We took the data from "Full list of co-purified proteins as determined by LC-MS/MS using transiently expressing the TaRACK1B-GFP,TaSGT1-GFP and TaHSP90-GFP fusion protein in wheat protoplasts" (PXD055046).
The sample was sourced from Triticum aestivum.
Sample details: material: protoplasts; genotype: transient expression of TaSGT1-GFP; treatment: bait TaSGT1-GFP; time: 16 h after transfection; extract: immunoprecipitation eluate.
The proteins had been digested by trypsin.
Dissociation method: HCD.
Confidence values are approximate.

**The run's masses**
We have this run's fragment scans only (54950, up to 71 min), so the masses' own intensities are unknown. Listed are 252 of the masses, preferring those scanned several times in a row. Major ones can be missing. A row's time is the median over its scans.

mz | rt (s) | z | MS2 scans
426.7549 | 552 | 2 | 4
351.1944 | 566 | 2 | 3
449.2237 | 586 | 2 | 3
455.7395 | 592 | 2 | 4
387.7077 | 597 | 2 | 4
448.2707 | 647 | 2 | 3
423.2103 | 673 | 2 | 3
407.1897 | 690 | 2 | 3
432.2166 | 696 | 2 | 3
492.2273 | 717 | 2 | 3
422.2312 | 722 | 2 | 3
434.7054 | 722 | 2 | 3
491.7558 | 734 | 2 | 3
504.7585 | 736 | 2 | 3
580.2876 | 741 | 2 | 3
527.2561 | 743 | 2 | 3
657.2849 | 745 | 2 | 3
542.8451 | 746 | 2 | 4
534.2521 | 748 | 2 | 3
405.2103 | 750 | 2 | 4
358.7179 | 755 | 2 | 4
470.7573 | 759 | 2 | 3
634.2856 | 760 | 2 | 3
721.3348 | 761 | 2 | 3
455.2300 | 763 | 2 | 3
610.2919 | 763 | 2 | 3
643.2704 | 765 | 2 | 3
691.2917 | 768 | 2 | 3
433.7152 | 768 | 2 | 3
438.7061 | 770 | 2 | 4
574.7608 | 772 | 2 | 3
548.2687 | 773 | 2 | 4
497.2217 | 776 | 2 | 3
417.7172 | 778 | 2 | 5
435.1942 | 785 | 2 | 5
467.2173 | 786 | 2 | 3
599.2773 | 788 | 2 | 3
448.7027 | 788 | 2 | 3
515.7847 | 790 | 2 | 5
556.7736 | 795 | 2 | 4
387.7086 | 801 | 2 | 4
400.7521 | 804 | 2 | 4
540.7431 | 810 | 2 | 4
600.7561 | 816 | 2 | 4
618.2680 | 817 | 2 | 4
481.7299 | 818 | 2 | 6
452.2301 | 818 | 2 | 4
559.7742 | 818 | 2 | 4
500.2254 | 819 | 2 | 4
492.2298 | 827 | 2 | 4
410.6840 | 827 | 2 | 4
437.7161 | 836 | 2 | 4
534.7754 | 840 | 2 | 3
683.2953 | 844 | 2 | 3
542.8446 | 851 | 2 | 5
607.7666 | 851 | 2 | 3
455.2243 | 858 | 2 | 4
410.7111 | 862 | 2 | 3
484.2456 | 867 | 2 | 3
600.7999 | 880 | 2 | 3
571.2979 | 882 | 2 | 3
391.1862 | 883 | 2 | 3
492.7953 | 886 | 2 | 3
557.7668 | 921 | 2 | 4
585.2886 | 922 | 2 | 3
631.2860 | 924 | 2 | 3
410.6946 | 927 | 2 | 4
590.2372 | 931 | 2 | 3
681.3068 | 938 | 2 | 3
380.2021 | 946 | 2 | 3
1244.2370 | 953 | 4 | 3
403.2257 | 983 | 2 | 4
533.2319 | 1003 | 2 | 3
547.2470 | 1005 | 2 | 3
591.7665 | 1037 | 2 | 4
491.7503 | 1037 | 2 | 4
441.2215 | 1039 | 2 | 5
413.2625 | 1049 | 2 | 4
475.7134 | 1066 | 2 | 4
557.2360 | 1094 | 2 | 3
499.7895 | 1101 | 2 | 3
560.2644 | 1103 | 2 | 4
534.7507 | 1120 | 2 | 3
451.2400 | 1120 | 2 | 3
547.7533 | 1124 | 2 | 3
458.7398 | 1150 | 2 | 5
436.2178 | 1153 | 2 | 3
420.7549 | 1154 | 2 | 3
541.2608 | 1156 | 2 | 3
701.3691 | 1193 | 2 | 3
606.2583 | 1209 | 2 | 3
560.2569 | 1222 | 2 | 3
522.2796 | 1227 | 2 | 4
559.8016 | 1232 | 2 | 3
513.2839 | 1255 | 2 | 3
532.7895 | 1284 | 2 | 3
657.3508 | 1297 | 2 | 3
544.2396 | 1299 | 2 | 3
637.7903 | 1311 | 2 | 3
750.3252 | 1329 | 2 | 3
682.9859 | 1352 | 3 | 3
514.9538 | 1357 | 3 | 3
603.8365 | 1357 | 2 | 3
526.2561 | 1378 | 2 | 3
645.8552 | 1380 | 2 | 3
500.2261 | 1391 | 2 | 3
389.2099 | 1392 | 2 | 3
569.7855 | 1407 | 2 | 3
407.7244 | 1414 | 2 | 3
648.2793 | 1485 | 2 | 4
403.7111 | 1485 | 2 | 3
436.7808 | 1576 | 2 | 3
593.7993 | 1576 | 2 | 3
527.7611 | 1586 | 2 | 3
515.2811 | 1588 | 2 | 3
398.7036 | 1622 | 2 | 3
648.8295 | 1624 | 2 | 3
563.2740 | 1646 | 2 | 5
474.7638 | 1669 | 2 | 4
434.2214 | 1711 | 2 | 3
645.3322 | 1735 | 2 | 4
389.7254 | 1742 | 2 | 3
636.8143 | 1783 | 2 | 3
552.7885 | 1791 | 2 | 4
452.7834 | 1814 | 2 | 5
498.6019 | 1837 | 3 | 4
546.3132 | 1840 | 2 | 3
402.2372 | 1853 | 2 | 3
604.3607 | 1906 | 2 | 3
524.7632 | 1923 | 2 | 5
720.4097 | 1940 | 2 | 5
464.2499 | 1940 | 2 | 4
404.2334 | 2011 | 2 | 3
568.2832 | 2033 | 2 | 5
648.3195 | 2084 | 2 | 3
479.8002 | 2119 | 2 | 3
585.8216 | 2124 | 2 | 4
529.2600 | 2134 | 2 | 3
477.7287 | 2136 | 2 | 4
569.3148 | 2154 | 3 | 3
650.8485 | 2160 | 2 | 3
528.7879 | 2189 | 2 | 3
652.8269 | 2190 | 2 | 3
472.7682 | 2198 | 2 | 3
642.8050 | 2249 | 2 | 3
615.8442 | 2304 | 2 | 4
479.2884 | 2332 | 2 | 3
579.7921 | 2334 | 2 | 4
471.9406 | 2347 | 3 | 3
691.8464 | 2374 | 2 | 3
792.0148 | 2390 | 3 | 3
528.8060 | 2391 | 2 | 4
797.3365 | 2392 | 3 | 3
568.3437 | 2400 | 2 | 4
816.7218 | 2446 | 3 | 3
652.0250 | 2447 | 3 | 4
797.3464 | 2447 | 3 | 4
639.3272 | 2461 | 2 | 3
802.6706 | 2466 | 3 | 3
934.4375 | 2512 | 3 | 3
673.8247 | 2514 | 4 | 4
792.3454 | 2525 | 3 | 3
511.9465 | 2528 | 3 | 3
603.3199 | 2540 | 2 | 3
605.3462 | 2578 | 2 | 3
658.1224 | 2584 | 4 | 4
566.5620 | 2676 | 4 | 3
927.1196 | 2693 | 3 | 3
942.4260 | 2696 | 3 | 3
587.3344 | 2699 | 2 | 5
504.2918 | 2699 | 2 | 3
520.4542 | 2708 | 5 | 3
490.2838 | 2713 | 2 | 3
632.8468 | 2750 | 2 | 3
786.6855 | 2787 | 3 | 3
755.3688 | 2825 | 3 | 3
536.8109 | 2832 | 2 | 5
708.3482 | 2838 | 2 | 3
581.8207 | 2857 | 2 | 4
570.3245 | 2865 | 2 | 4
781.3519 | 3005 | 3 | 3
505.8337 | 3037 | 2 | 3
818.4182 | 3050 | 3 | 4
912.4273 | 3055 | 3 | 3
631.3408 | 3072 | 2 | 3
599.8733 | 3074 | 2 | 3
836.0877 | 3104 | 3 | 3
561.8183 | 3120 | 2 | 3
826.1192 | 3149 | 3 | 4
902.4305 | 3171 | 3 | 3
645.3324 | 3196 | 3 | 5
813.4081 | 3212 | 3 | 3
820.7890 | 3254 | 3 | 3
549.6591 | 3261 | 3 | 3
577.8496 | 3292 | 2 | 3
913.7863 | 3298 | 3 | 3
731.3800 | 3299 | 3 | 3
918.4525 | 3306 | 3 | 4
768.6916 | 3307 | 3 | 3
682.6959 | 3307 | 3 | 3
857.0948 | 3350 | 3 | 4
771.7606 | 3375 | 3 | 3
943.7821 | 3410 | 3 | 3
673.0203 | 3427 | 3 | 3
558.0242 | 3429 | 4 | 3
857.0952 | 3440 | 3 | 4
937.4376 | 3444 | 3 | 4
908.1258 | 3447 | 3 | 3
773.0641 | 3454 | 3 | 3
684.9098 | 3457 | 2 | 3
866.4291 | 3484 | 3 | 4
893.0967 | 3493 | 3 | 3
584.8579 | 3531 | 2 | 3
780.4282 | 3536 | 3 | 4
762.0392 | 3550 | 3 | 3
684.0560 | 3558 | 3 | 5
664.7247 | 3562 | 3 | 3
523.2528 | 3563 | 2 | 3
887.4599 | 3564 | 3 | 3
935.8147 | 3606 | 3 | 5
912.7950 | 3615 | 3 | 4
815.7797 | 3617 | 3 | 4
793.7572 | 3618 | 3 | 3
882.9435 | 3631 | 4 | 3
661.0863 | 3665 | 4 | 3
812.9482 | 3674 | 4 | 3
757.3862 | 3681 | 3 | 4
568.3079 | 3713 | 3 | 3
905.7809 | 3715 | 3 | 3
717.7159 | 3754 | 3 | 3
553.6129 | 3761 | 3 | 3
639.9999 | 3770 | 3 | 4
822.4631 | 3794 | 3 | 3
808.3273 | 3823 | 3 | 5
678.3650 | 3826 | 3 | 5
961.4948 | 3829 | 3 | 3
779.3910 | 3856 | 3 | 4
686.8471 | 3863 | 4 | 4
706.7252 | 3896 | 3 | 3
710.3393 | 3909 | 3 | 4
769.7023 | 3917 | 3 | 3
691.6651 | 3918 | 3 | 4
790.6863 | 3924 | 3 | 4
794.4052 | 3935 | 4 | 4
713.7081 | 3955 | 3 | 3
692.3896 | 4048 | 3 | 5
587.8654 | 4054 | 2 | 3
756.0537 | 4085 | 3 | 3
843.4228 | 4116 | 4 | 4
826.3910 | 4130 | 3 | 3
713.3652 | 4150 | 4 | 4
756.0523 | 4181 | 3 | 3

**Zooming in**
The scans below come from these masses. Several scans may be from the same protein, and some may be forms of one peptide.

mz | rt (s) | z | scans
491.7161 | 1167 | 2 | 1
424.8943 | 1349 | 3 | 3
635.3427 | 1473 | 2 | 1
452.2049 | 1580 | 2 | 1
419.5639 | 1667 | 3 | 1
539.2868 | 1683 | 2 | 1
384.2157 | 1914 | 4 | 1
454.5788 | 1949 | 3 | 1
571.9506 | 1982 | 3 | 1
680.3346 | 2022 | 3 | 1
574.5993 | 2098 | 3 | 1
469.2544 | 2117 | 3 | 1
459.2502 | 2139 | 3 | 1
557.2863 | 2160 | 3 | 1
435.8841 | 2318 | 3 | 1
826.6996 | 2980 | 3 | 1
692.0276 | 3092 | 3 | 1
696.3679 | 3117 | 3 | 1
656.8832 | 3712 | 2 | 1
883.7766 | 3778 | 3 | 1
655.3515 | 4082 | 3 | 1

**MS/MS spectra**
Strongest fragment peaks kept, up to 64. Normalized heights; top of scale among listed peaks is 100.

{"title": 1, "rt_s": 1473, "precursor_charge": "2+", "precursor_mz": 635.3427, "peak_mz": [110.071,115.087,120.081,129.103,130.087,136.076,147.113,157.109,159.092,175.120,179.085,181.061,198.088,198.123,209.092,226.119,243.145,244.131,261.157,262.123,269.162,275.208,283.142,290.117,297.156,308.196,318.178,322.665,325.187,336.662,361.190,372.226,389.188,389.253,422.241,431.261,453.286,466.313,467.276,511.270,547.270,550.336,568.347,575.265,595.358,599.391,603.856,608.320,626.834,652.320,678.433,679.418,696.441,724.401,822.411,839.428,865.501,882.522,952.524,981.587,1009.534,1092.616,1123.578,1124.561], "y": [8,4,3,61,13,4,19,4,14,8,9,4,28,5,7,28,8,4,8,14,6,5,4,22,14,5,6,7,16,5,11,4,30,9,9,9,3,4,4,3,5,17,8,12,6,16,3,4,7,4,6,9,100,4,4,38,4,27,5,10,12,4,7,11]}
Assignments: 129.10 = y1-H2O; 130.09 = y1-NH3; 147.11 = y1; 243.15 = y2-H2O; 244.13 = y2-NH3; 261.16 = y2; 318.18 = y3; 431.26 = y4; 466.31 = b4; 595.36 = b5; 626.83 = precursor-NH3++; 724.40 = b6; 839.43 = b7; 1009.53 = b9; 1123.58 = b10
Matches:
  RLPVEEDLGNK, 99%

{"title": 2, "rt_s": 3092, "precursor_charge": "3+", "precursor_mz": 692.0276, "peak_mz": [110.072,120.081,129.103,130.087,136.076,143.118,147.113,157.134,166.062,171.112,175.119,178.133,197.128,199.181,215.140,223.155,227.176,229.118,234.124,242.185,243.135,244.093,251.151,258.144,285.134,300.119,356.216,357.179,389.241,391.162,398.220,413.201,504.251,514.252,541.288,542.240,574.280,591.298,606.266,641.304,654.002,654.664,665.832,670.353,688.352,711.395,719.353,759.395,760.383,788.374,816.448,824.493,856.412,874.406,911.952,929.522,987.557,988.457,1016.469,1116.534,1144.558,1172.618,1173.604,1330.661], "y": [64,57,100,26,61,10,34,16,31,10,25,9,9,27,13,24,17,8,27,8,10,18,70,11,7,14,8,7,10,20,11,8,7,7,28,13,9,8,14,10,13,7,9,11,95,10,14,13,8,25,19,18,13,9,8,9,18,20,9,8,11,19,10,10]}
Assignments: 110.07 = imm. H; 120.08 = imm. F; 129.10 = y1-H2O; 130.09 = y1-NH3; 147.11 = y1; 215.14 = internal LE-CO; 223.16 = a2; 229.12 = internal ID; 242.19 = internal LK; 243.14 = internal LE; 244.09 = internal DQ; 251.15 = b2; 258.14 = y2-H2O; 285.13 = internal HF; 300.12 = internal PSD; 357.18 = internal IDQ; 389.24 = y3; 391.16 = internal FDQ; 398.22 = b3; 413.20 = internal PSDL; 574.28 = y5-NH3; 591.30 = y5; 641.30 = b5; 654.00 = y16+++; 688.35 = y6; 760.38 = a6; 788.37 = b6; 816.45 = y7; 929.52 = y8; 1172.62 = y10
Matches:
  LHFDQFIDQLKPSDLEK at M+1, 99%

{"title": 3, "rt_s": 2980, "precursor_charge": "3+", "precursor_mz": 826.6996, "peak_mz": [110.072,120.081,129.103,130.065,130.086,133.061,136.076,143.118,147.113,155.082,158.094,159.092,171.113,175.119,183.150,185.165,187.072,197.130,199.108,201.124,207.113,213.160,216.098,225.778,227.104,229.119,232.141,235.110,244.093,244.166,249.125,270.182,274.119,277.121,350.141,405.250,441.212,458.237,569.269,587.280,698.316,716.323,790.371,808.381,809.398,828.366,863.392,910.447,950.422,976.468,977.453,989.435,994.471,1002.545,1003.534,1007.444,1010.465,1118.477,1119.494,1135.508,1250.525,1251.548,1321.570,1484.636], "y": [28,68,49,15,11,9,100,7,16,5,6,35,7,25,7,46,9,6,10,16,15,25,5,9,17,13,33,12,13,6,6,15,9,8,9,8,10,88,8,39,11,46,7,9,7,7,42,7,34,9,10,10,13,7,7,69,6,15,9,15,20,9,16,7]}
Assignments: 120.08 = imm. F; 136.08 = imm. Y; 143.12 = internal LG-CO; 158.09 = y1-NH3; 159.09 = imm. W; 171.11 = internal LG; 175.12 = y1; 185.17 = a2; 187.07 = internal AD; 199.11 = internal EP-CO; 207.11 = internal YA-CO; 213.16 = b2; 216.10 = internal DQ-CO; 227.10 = internal EP; 232.14 = y2; 235.11 = internal YA; 244.09 = internal DQ; 249.13 = internal FE-CO; 270.18 = b3; 274.12 = internal SW; 277.12 = internal FE; 441.21 = y4-NH3; 458.24 = y4; 569.27 = y5-H2O; 587.28 = y5; 698.32 = y6-H2O; 716.32 = y6; 790.37 = b8-H2O; 808.38 = b8; 863.39 = y7; 950.42 = y8; 989.44 = y9-H2O; 994.47 = b9; 1007.44 = y9; 1118.48 = y10-NH3; 1135.51 = y10; 1250.53 = y11; 1321.57 = y12; 1484.64 = y13
Matches:
  VLGYSSNSWYADQGSFEEPEGR, 99%

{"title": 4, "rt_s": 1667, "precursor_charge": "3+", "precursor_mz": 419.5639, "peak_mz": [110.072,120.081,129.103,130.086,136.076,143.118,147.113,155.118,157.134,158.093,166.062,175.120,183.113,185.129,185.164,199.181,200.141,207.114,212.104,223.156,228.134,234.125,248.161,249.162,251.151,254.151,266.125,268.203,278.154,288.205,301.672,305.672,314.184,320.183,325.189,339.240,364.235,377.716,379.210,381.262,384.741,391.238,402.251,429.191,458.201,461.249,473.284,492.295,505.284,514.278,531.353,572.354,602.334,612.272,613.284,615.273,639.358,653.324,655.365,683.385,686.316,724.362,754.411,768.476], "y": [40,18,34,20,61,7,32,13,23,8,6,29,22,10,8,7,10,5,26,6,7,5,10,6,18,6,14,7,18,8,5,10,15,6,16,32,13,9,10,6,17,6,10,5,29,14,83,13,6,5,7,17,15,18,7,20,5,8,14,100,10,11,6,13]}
Assignments: 110.07 = imm. H; 129.10 = y1-H2O; 130.09 = y1-NH3; 136.08 = imm. Y; 147.11 = y1; 199.18 = a2; 278.15 = y2; 301.67 = y5++; 325.19 = internal PNI; 364.24 = b3; 379.21 = internal LHQ; 391.24 = y3; 429.19 = internal HQY; 492.30 = b4; 505.28 = y4; 602.33 = y5; 655.37 = b5
Matches:
  LLHQYPNIMK, 95%

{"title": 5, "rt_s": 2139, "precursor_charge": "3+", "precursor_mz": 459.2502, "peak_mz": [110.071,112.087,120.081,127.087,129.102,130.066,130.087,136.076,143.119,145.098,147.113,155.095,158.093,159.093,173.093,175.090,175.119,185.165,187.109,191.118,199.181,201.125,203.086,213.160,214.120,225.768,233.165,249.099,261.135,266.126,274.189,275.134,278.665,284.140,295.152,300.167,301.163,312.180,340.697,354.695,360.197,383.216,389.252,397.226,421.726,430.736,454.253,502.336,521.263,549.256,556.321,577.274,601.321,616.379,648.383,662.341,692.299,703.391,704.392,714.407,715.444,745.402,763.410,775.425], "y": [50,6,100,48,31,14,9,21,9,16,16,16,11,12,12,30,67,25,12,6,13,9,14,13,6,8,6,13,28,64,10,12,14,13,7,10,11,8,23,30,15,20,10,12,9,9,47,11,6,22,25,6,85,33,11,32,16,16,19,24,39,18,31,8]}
Assignments: 110.07 = imm. H; 112.09 = imm. R-NH3; 120.08 = imm. F; 158.09 = y1-NH3; 159.09 = imm. W; 175.12 = y1; 249.10 = b2-NH3; 266.13 = b2; 275.13 = b4++; 284.14 = internal PW; 295.15 = y2-NH3; 301.16 = y5++; 312.18 = y2; 383.22 = y3; 397.23 = internal PWL; 454.25 = y4; 521.26 = a4; 549.26 = b4; 601.32 = y5; 662.34 = b5; 714.41 = y6; 775.43 = b6
Matches:
  HQPWLIFAAHR, 99%

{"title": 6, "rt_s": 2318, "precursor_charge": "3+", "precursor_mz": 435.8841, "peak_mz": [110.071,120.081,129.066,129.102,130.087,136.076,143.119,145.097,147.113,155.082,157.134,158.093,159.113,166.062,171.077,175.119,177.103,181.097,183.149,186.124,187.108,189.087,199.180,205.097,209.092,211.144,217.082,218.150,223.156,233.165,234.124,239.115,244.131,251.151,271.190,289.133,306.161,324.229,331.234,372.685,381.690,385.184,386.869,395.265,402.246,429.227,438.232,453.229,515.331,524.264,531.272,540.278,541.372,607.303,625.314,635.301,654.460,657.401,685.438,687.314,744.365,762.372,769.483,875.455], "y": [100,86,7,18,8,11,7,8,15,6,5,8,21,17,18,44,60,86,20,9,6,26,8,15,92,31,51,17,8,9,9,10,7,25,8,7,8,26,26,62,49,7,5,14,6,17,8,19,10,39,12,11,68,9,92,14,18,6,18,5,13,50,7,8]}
Assignments: 110.07 = imm. H; 120.08 = imm. F; 155.08 = internal PG; 158.09 = y1-NH3; 175.12 = y1; 177.10 = internal GF-CO; 205.10 = internal GF; 209.09 = b2-H2O; 223.16 = internal IH-CO; 239.12 = internal HT; 251.15 = internal IH; 289.13 = y2-NH3; 306.16 = y2; 372.69 = y6-H2O++; 381.69 = y6++; 429.23 = y7-H2O++; 438.23 = y7++; 453.23 = y3; 524.26 = y4; 531.27 = y9-H2O++; 540.28 = y9++; 607.30 = y5-H2O; 625.31 = y5; 744.37 = y6-H2O; 762.37 = y6; 875.46 = y7
Matches:
  EPGFIHTAFMR, 99%
Looks chimeric with: TDIPILAK, 2+, precursor 435.77. Ions: 147.11 = y1; 217.08 = b2; 218.15 = y2; 331.23 = y3; 541.37 = y5; 654.46 = y6; 769.48 = y7

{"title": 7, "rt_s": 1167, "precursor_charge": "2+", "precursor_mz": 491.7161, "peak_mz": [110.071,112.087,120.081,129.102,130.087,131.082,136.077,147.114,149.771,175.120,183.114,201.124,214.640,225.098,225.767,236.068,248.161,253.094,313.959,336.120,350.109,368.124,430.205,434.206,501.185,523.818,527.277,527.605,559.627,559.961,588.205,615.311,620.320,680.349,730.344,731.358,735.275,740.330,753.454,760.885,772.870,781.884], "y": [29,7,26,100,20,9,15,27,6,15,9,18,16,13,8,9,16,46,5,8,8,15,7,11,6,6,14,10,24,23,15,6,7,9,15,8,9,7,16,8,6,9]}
Assignments: 110.07 = imm. H; 120.08 = imm. F; 129.10 = y1-H2O; 130.09 = y1-NH3; 136.08 = imm. Y; 147.11 = y1; 225.10 = a2; 248.16 = y2; 253.09 = b2; 336.12 = internal DYG; 350.11 = b3-H2O; 368.12 = b3; 434.21 = y7++; 588.21 = b5; 615.31 = y5; 730.34 = y6; 735.28 = b6
Matches:
  DHDYGFTK, 99%

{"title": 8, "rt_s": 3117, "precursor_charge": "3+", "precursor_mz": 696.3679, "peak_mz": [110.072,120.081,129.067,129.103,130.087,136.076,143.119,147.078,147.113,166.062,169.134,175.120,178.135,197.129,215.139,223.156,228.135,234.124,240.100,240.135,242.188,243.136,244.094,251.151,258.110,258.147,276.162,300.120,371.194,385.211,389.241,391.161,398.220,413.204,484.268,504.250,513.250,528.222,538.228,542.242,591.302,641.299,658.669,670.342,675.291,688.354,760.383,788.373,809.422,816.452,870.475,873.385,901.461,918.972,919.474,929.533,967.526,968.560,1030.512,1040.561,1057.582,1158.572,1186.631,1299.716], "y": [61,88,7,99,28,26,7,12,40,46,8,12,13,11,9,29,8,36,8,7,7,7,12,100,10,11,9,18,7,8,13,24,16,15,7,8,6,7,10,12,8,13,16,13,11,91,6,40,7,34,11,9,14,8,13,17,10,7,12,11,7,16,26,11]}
Assignments: 110.07 = imm. H; 120.08 = imm. F; 129.10 = y1-H2O; 130.09 = y1-NH3; 147.11 = y1; 215.14 = internal IE-CO; 223.16 = a2; 240.10 = internal EQ-H2O; 242.19 = internal LK; 243.14 = internal IE; 244.09 = internal DQ; 251.15 = b2; 258.11 = internal EQ; 258.15 = y2-H2O; 300.12 = internal PSD; 371.19 = internal IEQ; 389.24 = y3; 391.16 = internal FDQ; 398.22 = b3; 413.20 = internal PSDL; 504.25 = internal DQFI; 513.25 = b4; 528.22 = internal HFDQ; 538.23 = internal FDQF; 591.30 = y5; 641.30 = b5; 658.67 = y16+++; 670.34 = y6-H2O; 688.35 = y6; 760.38 = a6; 788.37 = b6; 816.45 = y7; 901.46 = b7; 918.97 = y15++; 919.47 = y15++ isotope; 929.53 = y8; 1030.51 = b8; 1040.56 = y9-NH3; 1057.58 = y9; 1158.57 = b9; 1186.63 = y10; 1299.72 = y11
Matches:
  LHFDQFIEQLKPSDLEK, 99%

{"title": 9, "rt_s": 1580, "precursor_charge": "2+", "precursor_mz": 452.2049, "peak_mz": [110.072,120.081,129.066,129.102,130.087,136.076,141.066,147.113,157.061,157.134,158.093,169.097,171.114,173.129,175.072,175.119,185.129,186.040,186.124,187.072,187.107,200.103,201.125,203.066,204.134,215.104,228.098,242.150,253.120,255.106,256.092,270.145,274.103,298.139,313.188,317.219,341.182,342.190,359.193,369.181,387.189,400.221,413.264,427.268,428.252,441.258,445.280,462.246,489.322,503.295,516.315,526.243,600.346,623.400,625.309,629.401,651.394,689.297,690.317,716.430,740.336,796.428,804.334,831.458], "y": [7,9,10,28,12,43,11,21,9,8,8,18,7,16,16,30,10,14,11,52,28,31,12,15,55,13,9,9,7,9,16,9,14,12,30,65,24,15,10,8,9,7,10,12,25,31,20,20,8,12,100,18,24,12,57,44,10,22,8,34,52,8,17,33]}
Assignments: 120.08 = imm. F; 136.08 = imm. Y; 158.09 = y1-NH3; 175.12 = y1; 187.11 = a2; 215.10 = b2; 462.25 = y4-CH4SO; 526.24 = y4; 625.31 = y5-CH4SO; 689.30 = y5; 740.34 = y6-CH4SO; 804.33 = y6
Matches:
  VDYGM[Oxidation]FR, 90%

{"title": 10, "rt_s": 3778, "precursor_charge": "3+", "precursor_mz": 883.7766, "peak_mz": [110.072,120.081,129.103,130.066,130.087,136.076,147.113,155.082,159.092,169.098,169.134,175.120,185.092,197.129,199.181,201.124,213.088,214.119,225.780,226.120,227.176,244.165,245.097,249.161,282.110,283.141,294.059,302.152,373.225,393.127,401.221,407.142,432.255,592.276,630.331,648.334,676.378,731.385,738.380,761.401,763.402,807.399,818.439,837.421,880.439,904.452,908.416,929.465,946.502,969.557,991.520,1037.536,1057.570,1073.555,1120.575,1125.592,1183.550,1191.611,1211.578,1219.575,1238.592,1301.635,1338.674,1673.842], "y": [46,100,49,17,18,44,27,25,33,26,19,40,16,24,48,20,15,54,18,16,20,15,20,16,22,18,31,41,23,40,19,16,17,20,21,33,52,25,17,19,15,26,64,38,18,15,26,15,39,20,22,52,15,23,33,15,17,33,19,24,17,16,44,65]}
Assignments: 136.08 = imm. Y; 175.12 = y1; 302.15 = y3-NH3; 630.33 = y6-H2O; 648.33 = y6; 761.40 = y7; 991.52 = b8
Matches:
  QLVQYM[Oxidation]VLDIEPESPEITIDGSR at M+1, 30%
  LSSLSNLNIRGNPLDQM[Oxidation]SGNDLFK, 10%
Different peptides fit this precursor.

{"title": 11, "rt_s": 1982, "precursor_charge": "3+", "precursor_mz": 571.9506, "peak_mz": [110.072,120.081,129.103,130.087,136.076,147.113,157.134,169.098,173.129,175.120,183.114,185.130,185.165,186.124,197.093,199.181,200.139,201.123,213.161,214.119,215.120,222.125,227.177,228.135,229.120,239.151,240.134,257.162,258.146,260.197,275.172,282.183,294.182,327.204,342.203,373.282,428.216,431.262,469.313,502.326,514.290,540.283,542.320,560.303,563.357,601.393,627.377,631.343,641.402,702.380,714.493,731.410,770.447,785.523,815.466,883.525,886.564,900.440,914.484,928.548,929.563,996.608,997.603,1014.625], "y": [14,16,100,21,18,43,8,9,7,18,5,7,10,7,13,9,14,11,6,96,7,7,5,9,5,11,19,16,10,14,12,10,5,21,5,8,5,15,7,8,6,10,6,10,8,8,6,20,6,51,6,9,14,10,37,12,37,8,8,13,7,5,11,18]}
Assignments: nothing assigned
Matches: not identified
Some peaks fit a peptide that may have been co-isolated: VNILAAEGVQK, 2+, precursor 571.33. Ions: 147.11 = y1; 214.12 = b2; 275.17 = y2; 327.20 = b3; 431.26 = y4; 560.30 = y5; 631.34 = y6; 702.38 = y7; 815.47 = y8; 928.55 = y9

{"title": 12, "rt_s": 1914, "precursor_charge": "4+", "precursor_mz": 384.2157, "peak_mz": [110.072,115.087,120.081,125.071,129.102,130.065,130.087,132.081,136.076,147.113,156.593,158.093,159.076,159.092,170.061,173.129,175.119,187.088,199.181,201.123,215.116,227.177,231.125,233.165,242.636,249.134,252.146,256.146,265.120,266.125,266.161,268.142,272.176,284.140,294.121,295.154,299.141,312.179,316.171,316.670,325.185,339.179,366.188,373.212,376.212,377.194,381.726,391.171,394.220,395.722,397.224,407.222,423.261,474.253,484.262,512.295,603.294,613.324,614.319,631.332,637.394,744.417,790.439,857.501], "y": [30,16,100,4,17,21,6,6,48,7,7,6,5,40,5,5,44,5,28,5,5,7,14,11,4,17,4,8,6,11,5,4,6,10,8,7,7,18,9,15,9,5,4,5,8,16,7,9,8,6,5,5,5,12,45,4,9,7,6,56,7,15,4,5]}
Assignments: 110.07 = imm. H; 120.08 = imm. F; 125.07 = b2-NH3++; 156.59 = y2++; 158.09 = y1-NH3; 159.09 = imm. W; 175.12 = y1; 199.18 = internal LI-CO; 227.18 = internal LI; 242.64 = y4++; 249.13 = b2-NH3; 256.15 = internal PW-CO; 266.13 = internal HQ; 266.16 = b2; 284.14 = internal PW; 295.15 = y2-NH3; 312.18 = y2; 316.17 = y5++; 339.18 = b5++; 366.19 = y3-NH3; 376.21 = b3-H2O; 377.19 = b3-NH3; 394.22 = b3; 395.72 = b6++; 397.22 = internal PWL; 484.26 = y4; 613.32 = y5-H2O; 631.33 = y5; 744.42 = y6; 790.44 = b6; 857.50 = y7
Matches:
  KHQPWLIFTAHR, 99%

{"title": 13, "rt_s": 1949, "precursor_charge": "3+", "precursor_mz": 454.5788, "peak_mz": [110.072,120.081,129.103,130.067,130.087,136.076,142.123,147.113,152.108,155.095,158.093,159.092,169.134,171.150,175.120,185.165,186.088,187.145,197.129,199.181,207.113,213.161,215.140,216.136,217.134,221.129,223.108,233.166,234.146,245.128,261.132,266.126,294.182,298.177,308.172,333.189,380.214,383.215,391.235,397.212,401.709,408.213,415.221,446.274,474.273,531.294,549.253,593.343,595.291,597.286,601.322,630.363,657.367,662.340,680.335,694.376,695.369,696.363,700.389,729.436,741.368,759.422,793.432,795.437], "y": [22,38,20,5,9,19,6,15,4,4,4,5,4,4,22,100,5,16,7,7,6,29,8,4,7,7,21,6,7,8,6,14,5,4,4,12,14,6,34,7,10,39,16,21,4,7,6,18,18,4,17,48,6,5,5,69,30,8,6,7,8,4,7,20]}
Assignments: 110.07 = imm. H; 120.08 = imm. F; 158.09 = y1-NH3; 159.09 = imm. W; 175.12 = y1; 266.13 = b2; 383.22 = y3; 549.25 = b4; 601.32 = y5; 662.34 = b5; 700.39 = y6
Matches:
  HQPWLVFAAHR, 99%

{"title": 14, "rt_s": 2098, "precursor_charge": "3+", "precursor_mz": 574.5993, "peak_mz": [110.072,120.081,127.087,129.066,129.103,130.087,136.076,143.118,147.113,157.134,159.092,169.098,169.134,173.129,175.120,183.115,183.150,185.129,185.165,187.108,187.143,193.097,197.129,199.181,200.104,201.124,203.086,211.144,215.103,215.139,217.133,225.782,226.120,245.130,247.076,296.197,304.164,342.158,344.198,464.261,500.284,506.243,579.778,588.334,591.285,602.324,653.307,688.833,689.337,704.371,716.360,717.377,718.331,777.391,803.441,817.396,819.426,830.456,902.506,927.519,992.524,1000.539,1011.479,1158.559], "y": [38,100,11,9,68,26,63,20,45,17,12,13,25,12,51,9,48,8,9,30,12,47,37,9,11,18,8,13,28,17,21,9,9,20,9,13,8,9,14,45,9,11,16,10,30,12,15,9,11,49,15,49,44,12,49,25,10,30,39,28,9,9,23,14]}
Assignments: 110.07 = imm. H; 120.08 = imm. F; 136.08 = imm. Y; 175.12 = y1; 187.11 = a2; 215.10 = b2; 304.16 = y2; 342.16 = internal FGH; 506.24 = y8++; 579.78 = y9++; 653.31 = y10++; 688.83 = y11++; 689.34 = y11++ isotope; 718.33 = y5; 817.40 = y6; 1011.48 = y8; 1158.56 = y9
Matches:
  VDMAFFGHVHNYER, 99%

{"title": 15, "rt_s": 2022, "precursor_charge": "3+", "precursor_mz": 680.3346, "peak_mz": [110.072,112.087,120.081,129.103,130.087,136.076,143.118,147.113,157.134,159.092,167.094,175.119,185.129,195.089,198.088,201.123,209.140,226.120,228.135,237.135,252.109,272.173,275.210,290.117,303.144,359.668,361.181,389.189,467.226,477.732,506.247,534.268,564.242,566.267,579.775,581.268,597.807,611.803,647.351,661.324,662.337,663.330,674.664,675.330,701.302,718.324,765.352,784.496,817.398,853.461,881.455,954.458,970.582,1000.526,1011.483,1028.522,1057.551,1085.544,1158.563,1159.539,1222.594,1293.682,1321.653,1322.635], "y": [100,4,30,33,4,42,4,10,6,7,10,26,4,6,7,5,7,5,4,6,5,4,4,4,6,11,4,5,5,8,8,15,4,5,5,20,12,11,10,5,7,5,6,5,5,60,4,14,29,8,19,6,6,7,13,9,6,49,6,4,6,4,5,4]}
Assignments: 110.07 = imm. H; 112.09 = imm. R-NH3; 120.08 = imm. F; 136.08 = imm. Y; 157.13 = internal IA-CO; 167.09 = internal GH-CO; 175.12 = y1; 185.13 = internal IA; 195.09 = internal GH; 209.14 = internal HV-CO; 237.14 = internal HV; 252.11 = internal HN; 303.14 = b2-NH3; 359.67 = y5++; 467.23 = y3; 477.73 = y7++; 506.25 = y8++; 534.27 = b4; 564.24 = y4-NH3; 579.78 = y9++; 581.27 = y4; 611.80 = b10++; 647.35 = b5; 674.66 = precursor-NH3+++; 701.30 = y5-NH3; 718.32 = y5; 817.40 = y6; 853.46 = a7; 881.46 = b7; 954.46 = y7; 1000.53 = a8; 1011.48 = y8; 1028.52 = b8; 1057.55 = a9; 1085.54 = b9; 1222.59 = b10; 1293.68 = a11; 1321.65 = b11
Matches:
  YRVDIAYFGHVHNYER, 99%

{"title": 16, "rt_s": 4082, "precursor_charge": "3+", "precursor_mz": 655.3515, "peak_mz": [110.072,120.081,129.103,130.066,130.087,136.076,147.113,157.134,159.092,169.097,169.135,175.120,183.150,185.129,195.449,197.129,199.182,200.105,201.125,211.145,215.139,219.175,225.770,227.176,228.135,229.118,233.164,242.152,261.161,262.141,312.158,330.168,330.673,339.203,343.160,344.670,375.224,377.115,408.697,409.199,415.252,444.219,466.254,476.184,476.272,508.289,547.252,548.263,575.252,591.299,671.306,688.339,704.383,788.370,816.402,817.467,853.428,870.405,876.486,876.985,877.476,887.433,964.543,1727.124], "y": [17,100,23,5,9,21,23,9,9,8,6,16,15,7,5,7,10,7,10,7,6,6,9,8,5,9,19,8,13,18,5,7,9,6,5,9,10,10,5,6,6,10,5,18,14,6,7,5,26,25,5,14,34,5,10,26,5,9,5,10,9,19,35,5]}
Assignments: 120.08 = imm. F; 129.10 = y1-H2O; 130.09 = y1-NH3; 147.11 = y1; 157.13 = internal AI-CO; 185.13 = internal AI; 197.13 = internal TL-H2O; 199.18 = internal LL-CO; 200.11 = internal QA; 201.13 = internal LD-CO; 215.14 = internal TL; 227.18 = internal LL; 229.12 = internal LD; 233.16 = internal IF-CO; 242.15 = internal IQ; 261.16 = internal IF; 262.14 = y2; 312.16 = internal LDT-H2O; 330.17 = internal LDT; 375.22 = y3; 377.12 = internal DNM[Oxidation]; 476.18 = b4; 476.27 = y4; 575.25 = b5; 591.30 = y5; 671.31 = b6-NH3; 688.34 = b6; 704.38 = y6; 816.40 = b7; 817.47 = y7; 870.41 = b8-NH3; 887.43 = b8; 964.54 = y8
Matches:
  VDNM[Oxidation]VIQAIFLLDTLDK, 99%

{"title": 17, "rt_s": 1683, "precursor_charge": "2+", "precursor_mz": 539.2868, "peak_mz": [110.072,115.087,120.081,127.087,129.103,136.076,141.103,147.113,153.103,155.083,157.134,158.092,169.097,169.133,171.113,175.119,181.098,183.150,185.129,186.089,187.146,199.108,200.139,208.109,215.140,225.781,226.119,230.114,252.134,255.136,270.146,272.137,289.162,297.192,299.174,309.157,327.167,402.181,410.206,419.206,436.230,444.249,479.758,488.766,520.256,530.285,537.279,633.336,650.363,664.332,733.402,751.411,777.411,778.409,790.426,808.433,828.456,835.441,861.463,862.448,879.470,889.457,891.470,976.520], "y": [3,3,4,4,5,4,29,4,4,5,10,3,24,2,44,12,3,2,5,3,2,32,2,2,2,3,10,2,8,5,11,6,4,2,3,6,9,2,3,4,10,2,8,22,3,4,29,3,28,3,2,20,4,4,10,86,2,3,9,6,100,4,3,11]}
Assignments: 120.08 = imm. F; 141.10 = internal PA-CO; 158.09 = y1-NH3; 169.10 = internal PA; 171.11 = a2; 175.12 = y1; 181.10 = b2-H2O; 187.15 = internal TL-CO; 199.11 = b2; 215.14 = internal TL; 226.12 = internal PAG; 230.11 = internal AGT; 252.13 = b3-H2O; 270.15 = b3; 272.14 = y2-NH3; 289.16 = y2; 299.17 = a4; 309.16 = b4-H2O; 327.17 = b4; 410.21 = b5-H2O; 419.21 = y3-NH3; 436.23 = y3; 479.76 = y9-H2O++; 488.77 = y9++; 520.26 = y4-NH3; 530.29 = precursor-H2O++; 537.28 = y4; 633.34 = y5-NH3; 650.36 = y5; 733.40 = y6-H2O; 751.41 = y6; 790.43 = y7-H2O; 808.43 = y7; 861.46 = y8-H2O; 862.45 = y8-NH3; 879.47 = y8; 976.52 = y9
Matches:
  TPAGTLTFNR, 99%

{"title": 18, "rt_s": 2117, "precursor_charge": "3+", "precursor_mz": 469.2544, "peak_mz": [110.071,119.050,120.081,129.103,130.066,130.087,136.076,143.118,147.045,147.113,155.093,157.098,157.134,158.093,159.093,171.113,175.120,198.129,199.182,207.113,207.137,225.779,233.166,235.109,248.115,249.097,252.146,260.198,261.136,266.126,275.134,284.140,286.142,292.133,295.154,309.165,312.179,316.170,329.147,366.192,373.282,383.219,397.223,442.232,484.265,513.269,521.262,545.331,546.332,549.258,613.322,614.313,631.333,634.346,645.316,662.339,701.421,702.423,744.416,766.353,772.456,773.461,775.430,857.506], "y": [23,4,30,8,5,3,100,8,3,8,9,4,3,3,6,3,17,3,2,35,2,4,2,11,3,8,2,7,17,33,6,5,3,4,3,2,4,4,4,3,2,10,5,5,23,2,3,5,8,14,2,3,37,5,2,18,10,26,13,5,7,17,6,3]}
Compared with scan 12, the neutral mass is about 128.09 Da lighter. Shared peaks include that scan's y1, y2, y4, y5, y5++, y6 and y7. Moved by the same mass, divided by the ion's charge: that scan's b3 to 266.13 (b2 here), b5++ to 275.13 (b4++ here), b6 to 662.34 (b5 here).
Assignments: 110.07 = imm. H; 120.08 = imm. F; 158.09 = y1-NH3; 159.09 = imm. W; 175.12 = y1; 248.12 = b2-H2O; 249.10 = b2-NH3; 266.13 = b2; 275.13 = b4++; 284.14 = internal PW; 295.15 = y2-NH3; 312.18 = y2; 316.17 = y5++; 366.19 = y3-NH3; 383.22 = y3; 397.22 = internal PWL; 484.27 = y4; 521.26 = a4; 549.26 = b4; 613.32 = y5-H2O; 631.33 = y5; 634.35 = a5; 645.32 = b5-NH3; 662.34 = b5; 744.42 = y6; 775.43 = b6; 857.51 = y7
Matches:
  HQPWLIFTAHR, 99%

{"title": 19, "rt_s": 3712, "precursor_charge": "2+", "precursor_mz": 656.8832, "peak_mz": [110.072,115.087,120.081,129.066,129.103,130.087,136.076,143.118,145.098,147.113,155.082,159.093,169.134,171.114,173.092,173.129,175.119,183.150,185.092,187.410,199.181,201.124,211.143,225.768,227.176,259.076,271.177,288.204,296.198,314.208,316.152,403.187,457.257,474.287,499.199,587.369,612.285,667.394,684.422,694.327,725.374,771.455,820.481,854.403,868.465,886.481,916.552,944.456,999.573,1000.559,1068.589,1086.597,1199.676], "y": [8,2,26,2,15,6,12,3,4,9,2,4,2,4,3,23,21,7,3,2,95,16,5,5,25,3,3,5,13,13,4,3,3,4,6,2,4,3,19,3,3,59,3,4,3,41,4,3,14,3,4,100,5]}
Assignments: 159.09 = imm. W; 173.13 = internal IS-CO; 175.12 = y1; 183.15 = internal PL-CO; 185.09 = internal SP; 199.18 = a2; 201.12 = internal IS; 211.14 = internal PL; 227.18 = b2; 271.18 = y2-NH3; 288.20 = y2; 296.20 = b3-H2O; 314.21 = b3; 316.15 = internal SLD; 457.26 = y3-NH3; 474.29 = y3; 587.37 = y4; 667.39 = y5-NH3; 684.42 = y5; 771.46 = y6; 868.47 = y7-H2O; 886.48 = y7; 999.57 = y8; 1068.59 = y9-H2O; 1086.60 = y9; 1199.68 = y10
Matches:
  LISLDSPLWLR, 99%

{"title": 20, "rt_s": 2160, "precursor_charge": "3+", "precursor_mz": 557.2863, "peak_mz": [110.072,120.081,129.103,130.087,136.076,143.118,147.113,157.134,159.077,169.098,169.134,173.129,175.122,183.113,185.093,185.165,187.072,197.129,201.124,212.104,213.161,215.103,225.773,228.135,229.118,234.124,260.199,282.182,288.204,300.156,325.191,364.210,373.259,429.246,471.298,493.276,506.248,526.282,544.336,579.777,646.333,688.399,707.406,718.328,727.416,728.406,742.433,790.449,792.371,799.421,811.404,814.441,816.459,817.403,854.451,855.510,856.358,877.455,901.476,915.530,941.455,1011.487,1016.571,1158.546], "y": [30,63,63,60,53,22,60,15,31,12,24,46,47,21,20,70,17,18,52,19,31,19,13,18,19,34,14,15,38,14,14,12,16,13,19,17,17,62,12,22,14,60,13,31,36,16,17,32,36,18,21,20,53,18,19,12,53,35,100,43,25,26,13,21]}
Assignments: 110.07 = imm. H; 120.08 = imm. F; 136.08 = imm. Y; 175.12 = y1; 215.10 = b2; 506.25 = y8++; 579.78 = y9++; 718.33 = y5; 817.40 = y6; 1011.49 = y8; 1158.55 = y9
Matches:
  VDLAIFGHVHNYER, 55%
  VDIAIFGHVHNYER, 30%
Mass alone cannot separate the I and L versions.

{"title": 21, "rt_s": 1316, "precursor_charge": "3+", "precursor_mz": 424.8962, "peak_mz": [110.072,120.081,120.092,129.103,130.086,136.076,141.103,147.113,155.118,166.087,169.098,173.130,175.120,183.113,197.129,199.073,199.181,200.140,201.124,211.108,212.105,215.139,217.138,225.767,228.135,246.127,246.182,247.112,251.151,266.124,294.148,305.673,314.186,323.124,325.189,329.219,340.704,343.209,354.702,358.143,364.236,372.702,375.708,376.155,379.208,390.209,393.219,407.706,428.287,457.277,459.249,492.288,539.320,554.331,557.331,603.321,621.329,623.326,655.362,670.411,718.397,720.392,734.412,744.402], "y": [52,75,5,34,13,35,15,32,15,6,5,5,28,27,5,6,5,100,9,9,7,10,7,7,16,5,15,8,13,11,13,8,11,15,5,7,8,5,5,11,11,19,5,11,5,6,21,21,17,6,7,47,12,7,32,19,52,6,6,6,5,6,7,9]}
Compared with scan 4, the neutral mass is about 16.00 Da heavier. The peaks in common include that scan's b3, b4, b5 and y1. Shifted by that mass: scan 4's y2 to 294.15.
Assignments: 110.07 = imm. H; 129.10 = y1-H2O; 130.09 = y1-NH3; 136.08 = imm. Y; 147.11 = y1; 199.18 = a2; 294.15 = y2; 325.19 = internal PNI; 364.24 = b3; 379.21 = internal LHQ; 390.21 = y3-NH3; 457.28 = y4-CH4SO; 492.29 = b4; 554.33 = y5-CH4SO; 655.36 = b5; 734.41 = b6-H2O
Matches:
  LLHQYPNIM[Oxidation]K, 98%

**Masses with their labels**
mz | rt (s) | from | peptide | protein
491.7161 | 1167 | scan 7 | DHDYGFTK | Purple acid phosphatase (A0A3B6IWZ3)
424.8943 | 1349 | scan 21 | LLHQYPNIM[Oxidation]K | -
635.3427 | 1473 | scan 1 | RLPVEEDLGNK | 60S ribosomal export protein NMD3 (A0A3B5ZTS6)
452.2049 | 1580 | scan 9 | VDYGM[Oxidation]FR | Purple acid phosphatase (A0A3B6IWZ3)
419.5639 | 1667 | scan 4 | LLHQYPNIMK | -
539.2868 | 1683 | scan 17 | TPAGTLTFNR | Purple acid phosphatase (A0A3B6IWZ3)
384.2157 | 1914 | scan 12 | KHQPWLIFTAHR | Purple acid phosphatase (A0A3B6IWZ3)
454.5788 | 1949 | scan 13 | HQPWLVFAAHR | a variant or close relative of Purple acid phosphatase (A0A3B6IWZ3)
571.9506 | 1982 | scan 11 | unknown | -
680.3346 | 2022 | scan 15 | YRVDIAYFGHVHNYER | Purple acid phosphatase (A0A3B6IWZ3)
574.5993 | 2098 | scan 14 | VDMAFFGHVHNYER | a variant or close relative of Purple acid phosphatase (A0A3B6IWZ3)
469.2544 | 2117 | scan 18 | HQPWLIFTAHR | Purple acid phosphatase (A0A3B6IWZ3)
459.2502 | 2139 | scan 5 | HQPWLIFAAHR | a variant or close relative of Purple acid phosphatase (A0A3B6IWZ3)
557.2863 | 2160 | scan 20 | VDLAIFGHVHNYER (I or L uncertain) | a variant or close relative of Purple acid phosphatase (A0A3B6IWZ3)
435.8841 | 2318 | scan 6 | EPGFIHTAFMR | Purple acid phosphatase (A0A3B6IWZ3)
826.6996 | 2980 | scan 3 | VLGYSSNSWYADQGSFEEPEGR | Purple acid phosphatase (A0A3B6IWZ3)
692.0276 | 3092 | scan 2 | LHFDQFIDQLKPSDLEK at M+1 | Nucleolar protein 56 (A0A3B5Y6T1)
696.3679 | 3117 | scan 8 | LHFDQFIEQLKPSDLEK | a variant or close relative of Nucleolar protein 56 (A0A3B5Y6T1)
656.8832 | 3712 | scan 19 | LISLDSPLWLR | rpoC1
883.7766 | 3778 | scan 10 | QLVQYM[Oxidation]VLDIEPESPEITIDGSR at M+1 (only a guess) | 60S ribosomal export protein NMD3 (A0A3B5ZTS6), if the peptide is right
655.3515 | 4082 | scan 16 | VDNM[Oxidation]VIQAIFLLDTLDK | Nucleolar protein 56 (A0A3B5Y6T1)

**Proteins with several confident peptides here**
- Scans 2, 8 and 16: 3 peptides of Nucleolar protein 56 (LOC123066934, A0A3B5Y6T1) or of its close relatives.
- Scans 3, 5, 6, 7, 9, 12, 13, 14, 15, 17, 18 and 20: 12 peptides of Purple acid phosphatase (LOC123093783, A0A3B6IWZ3) or of its close relatives.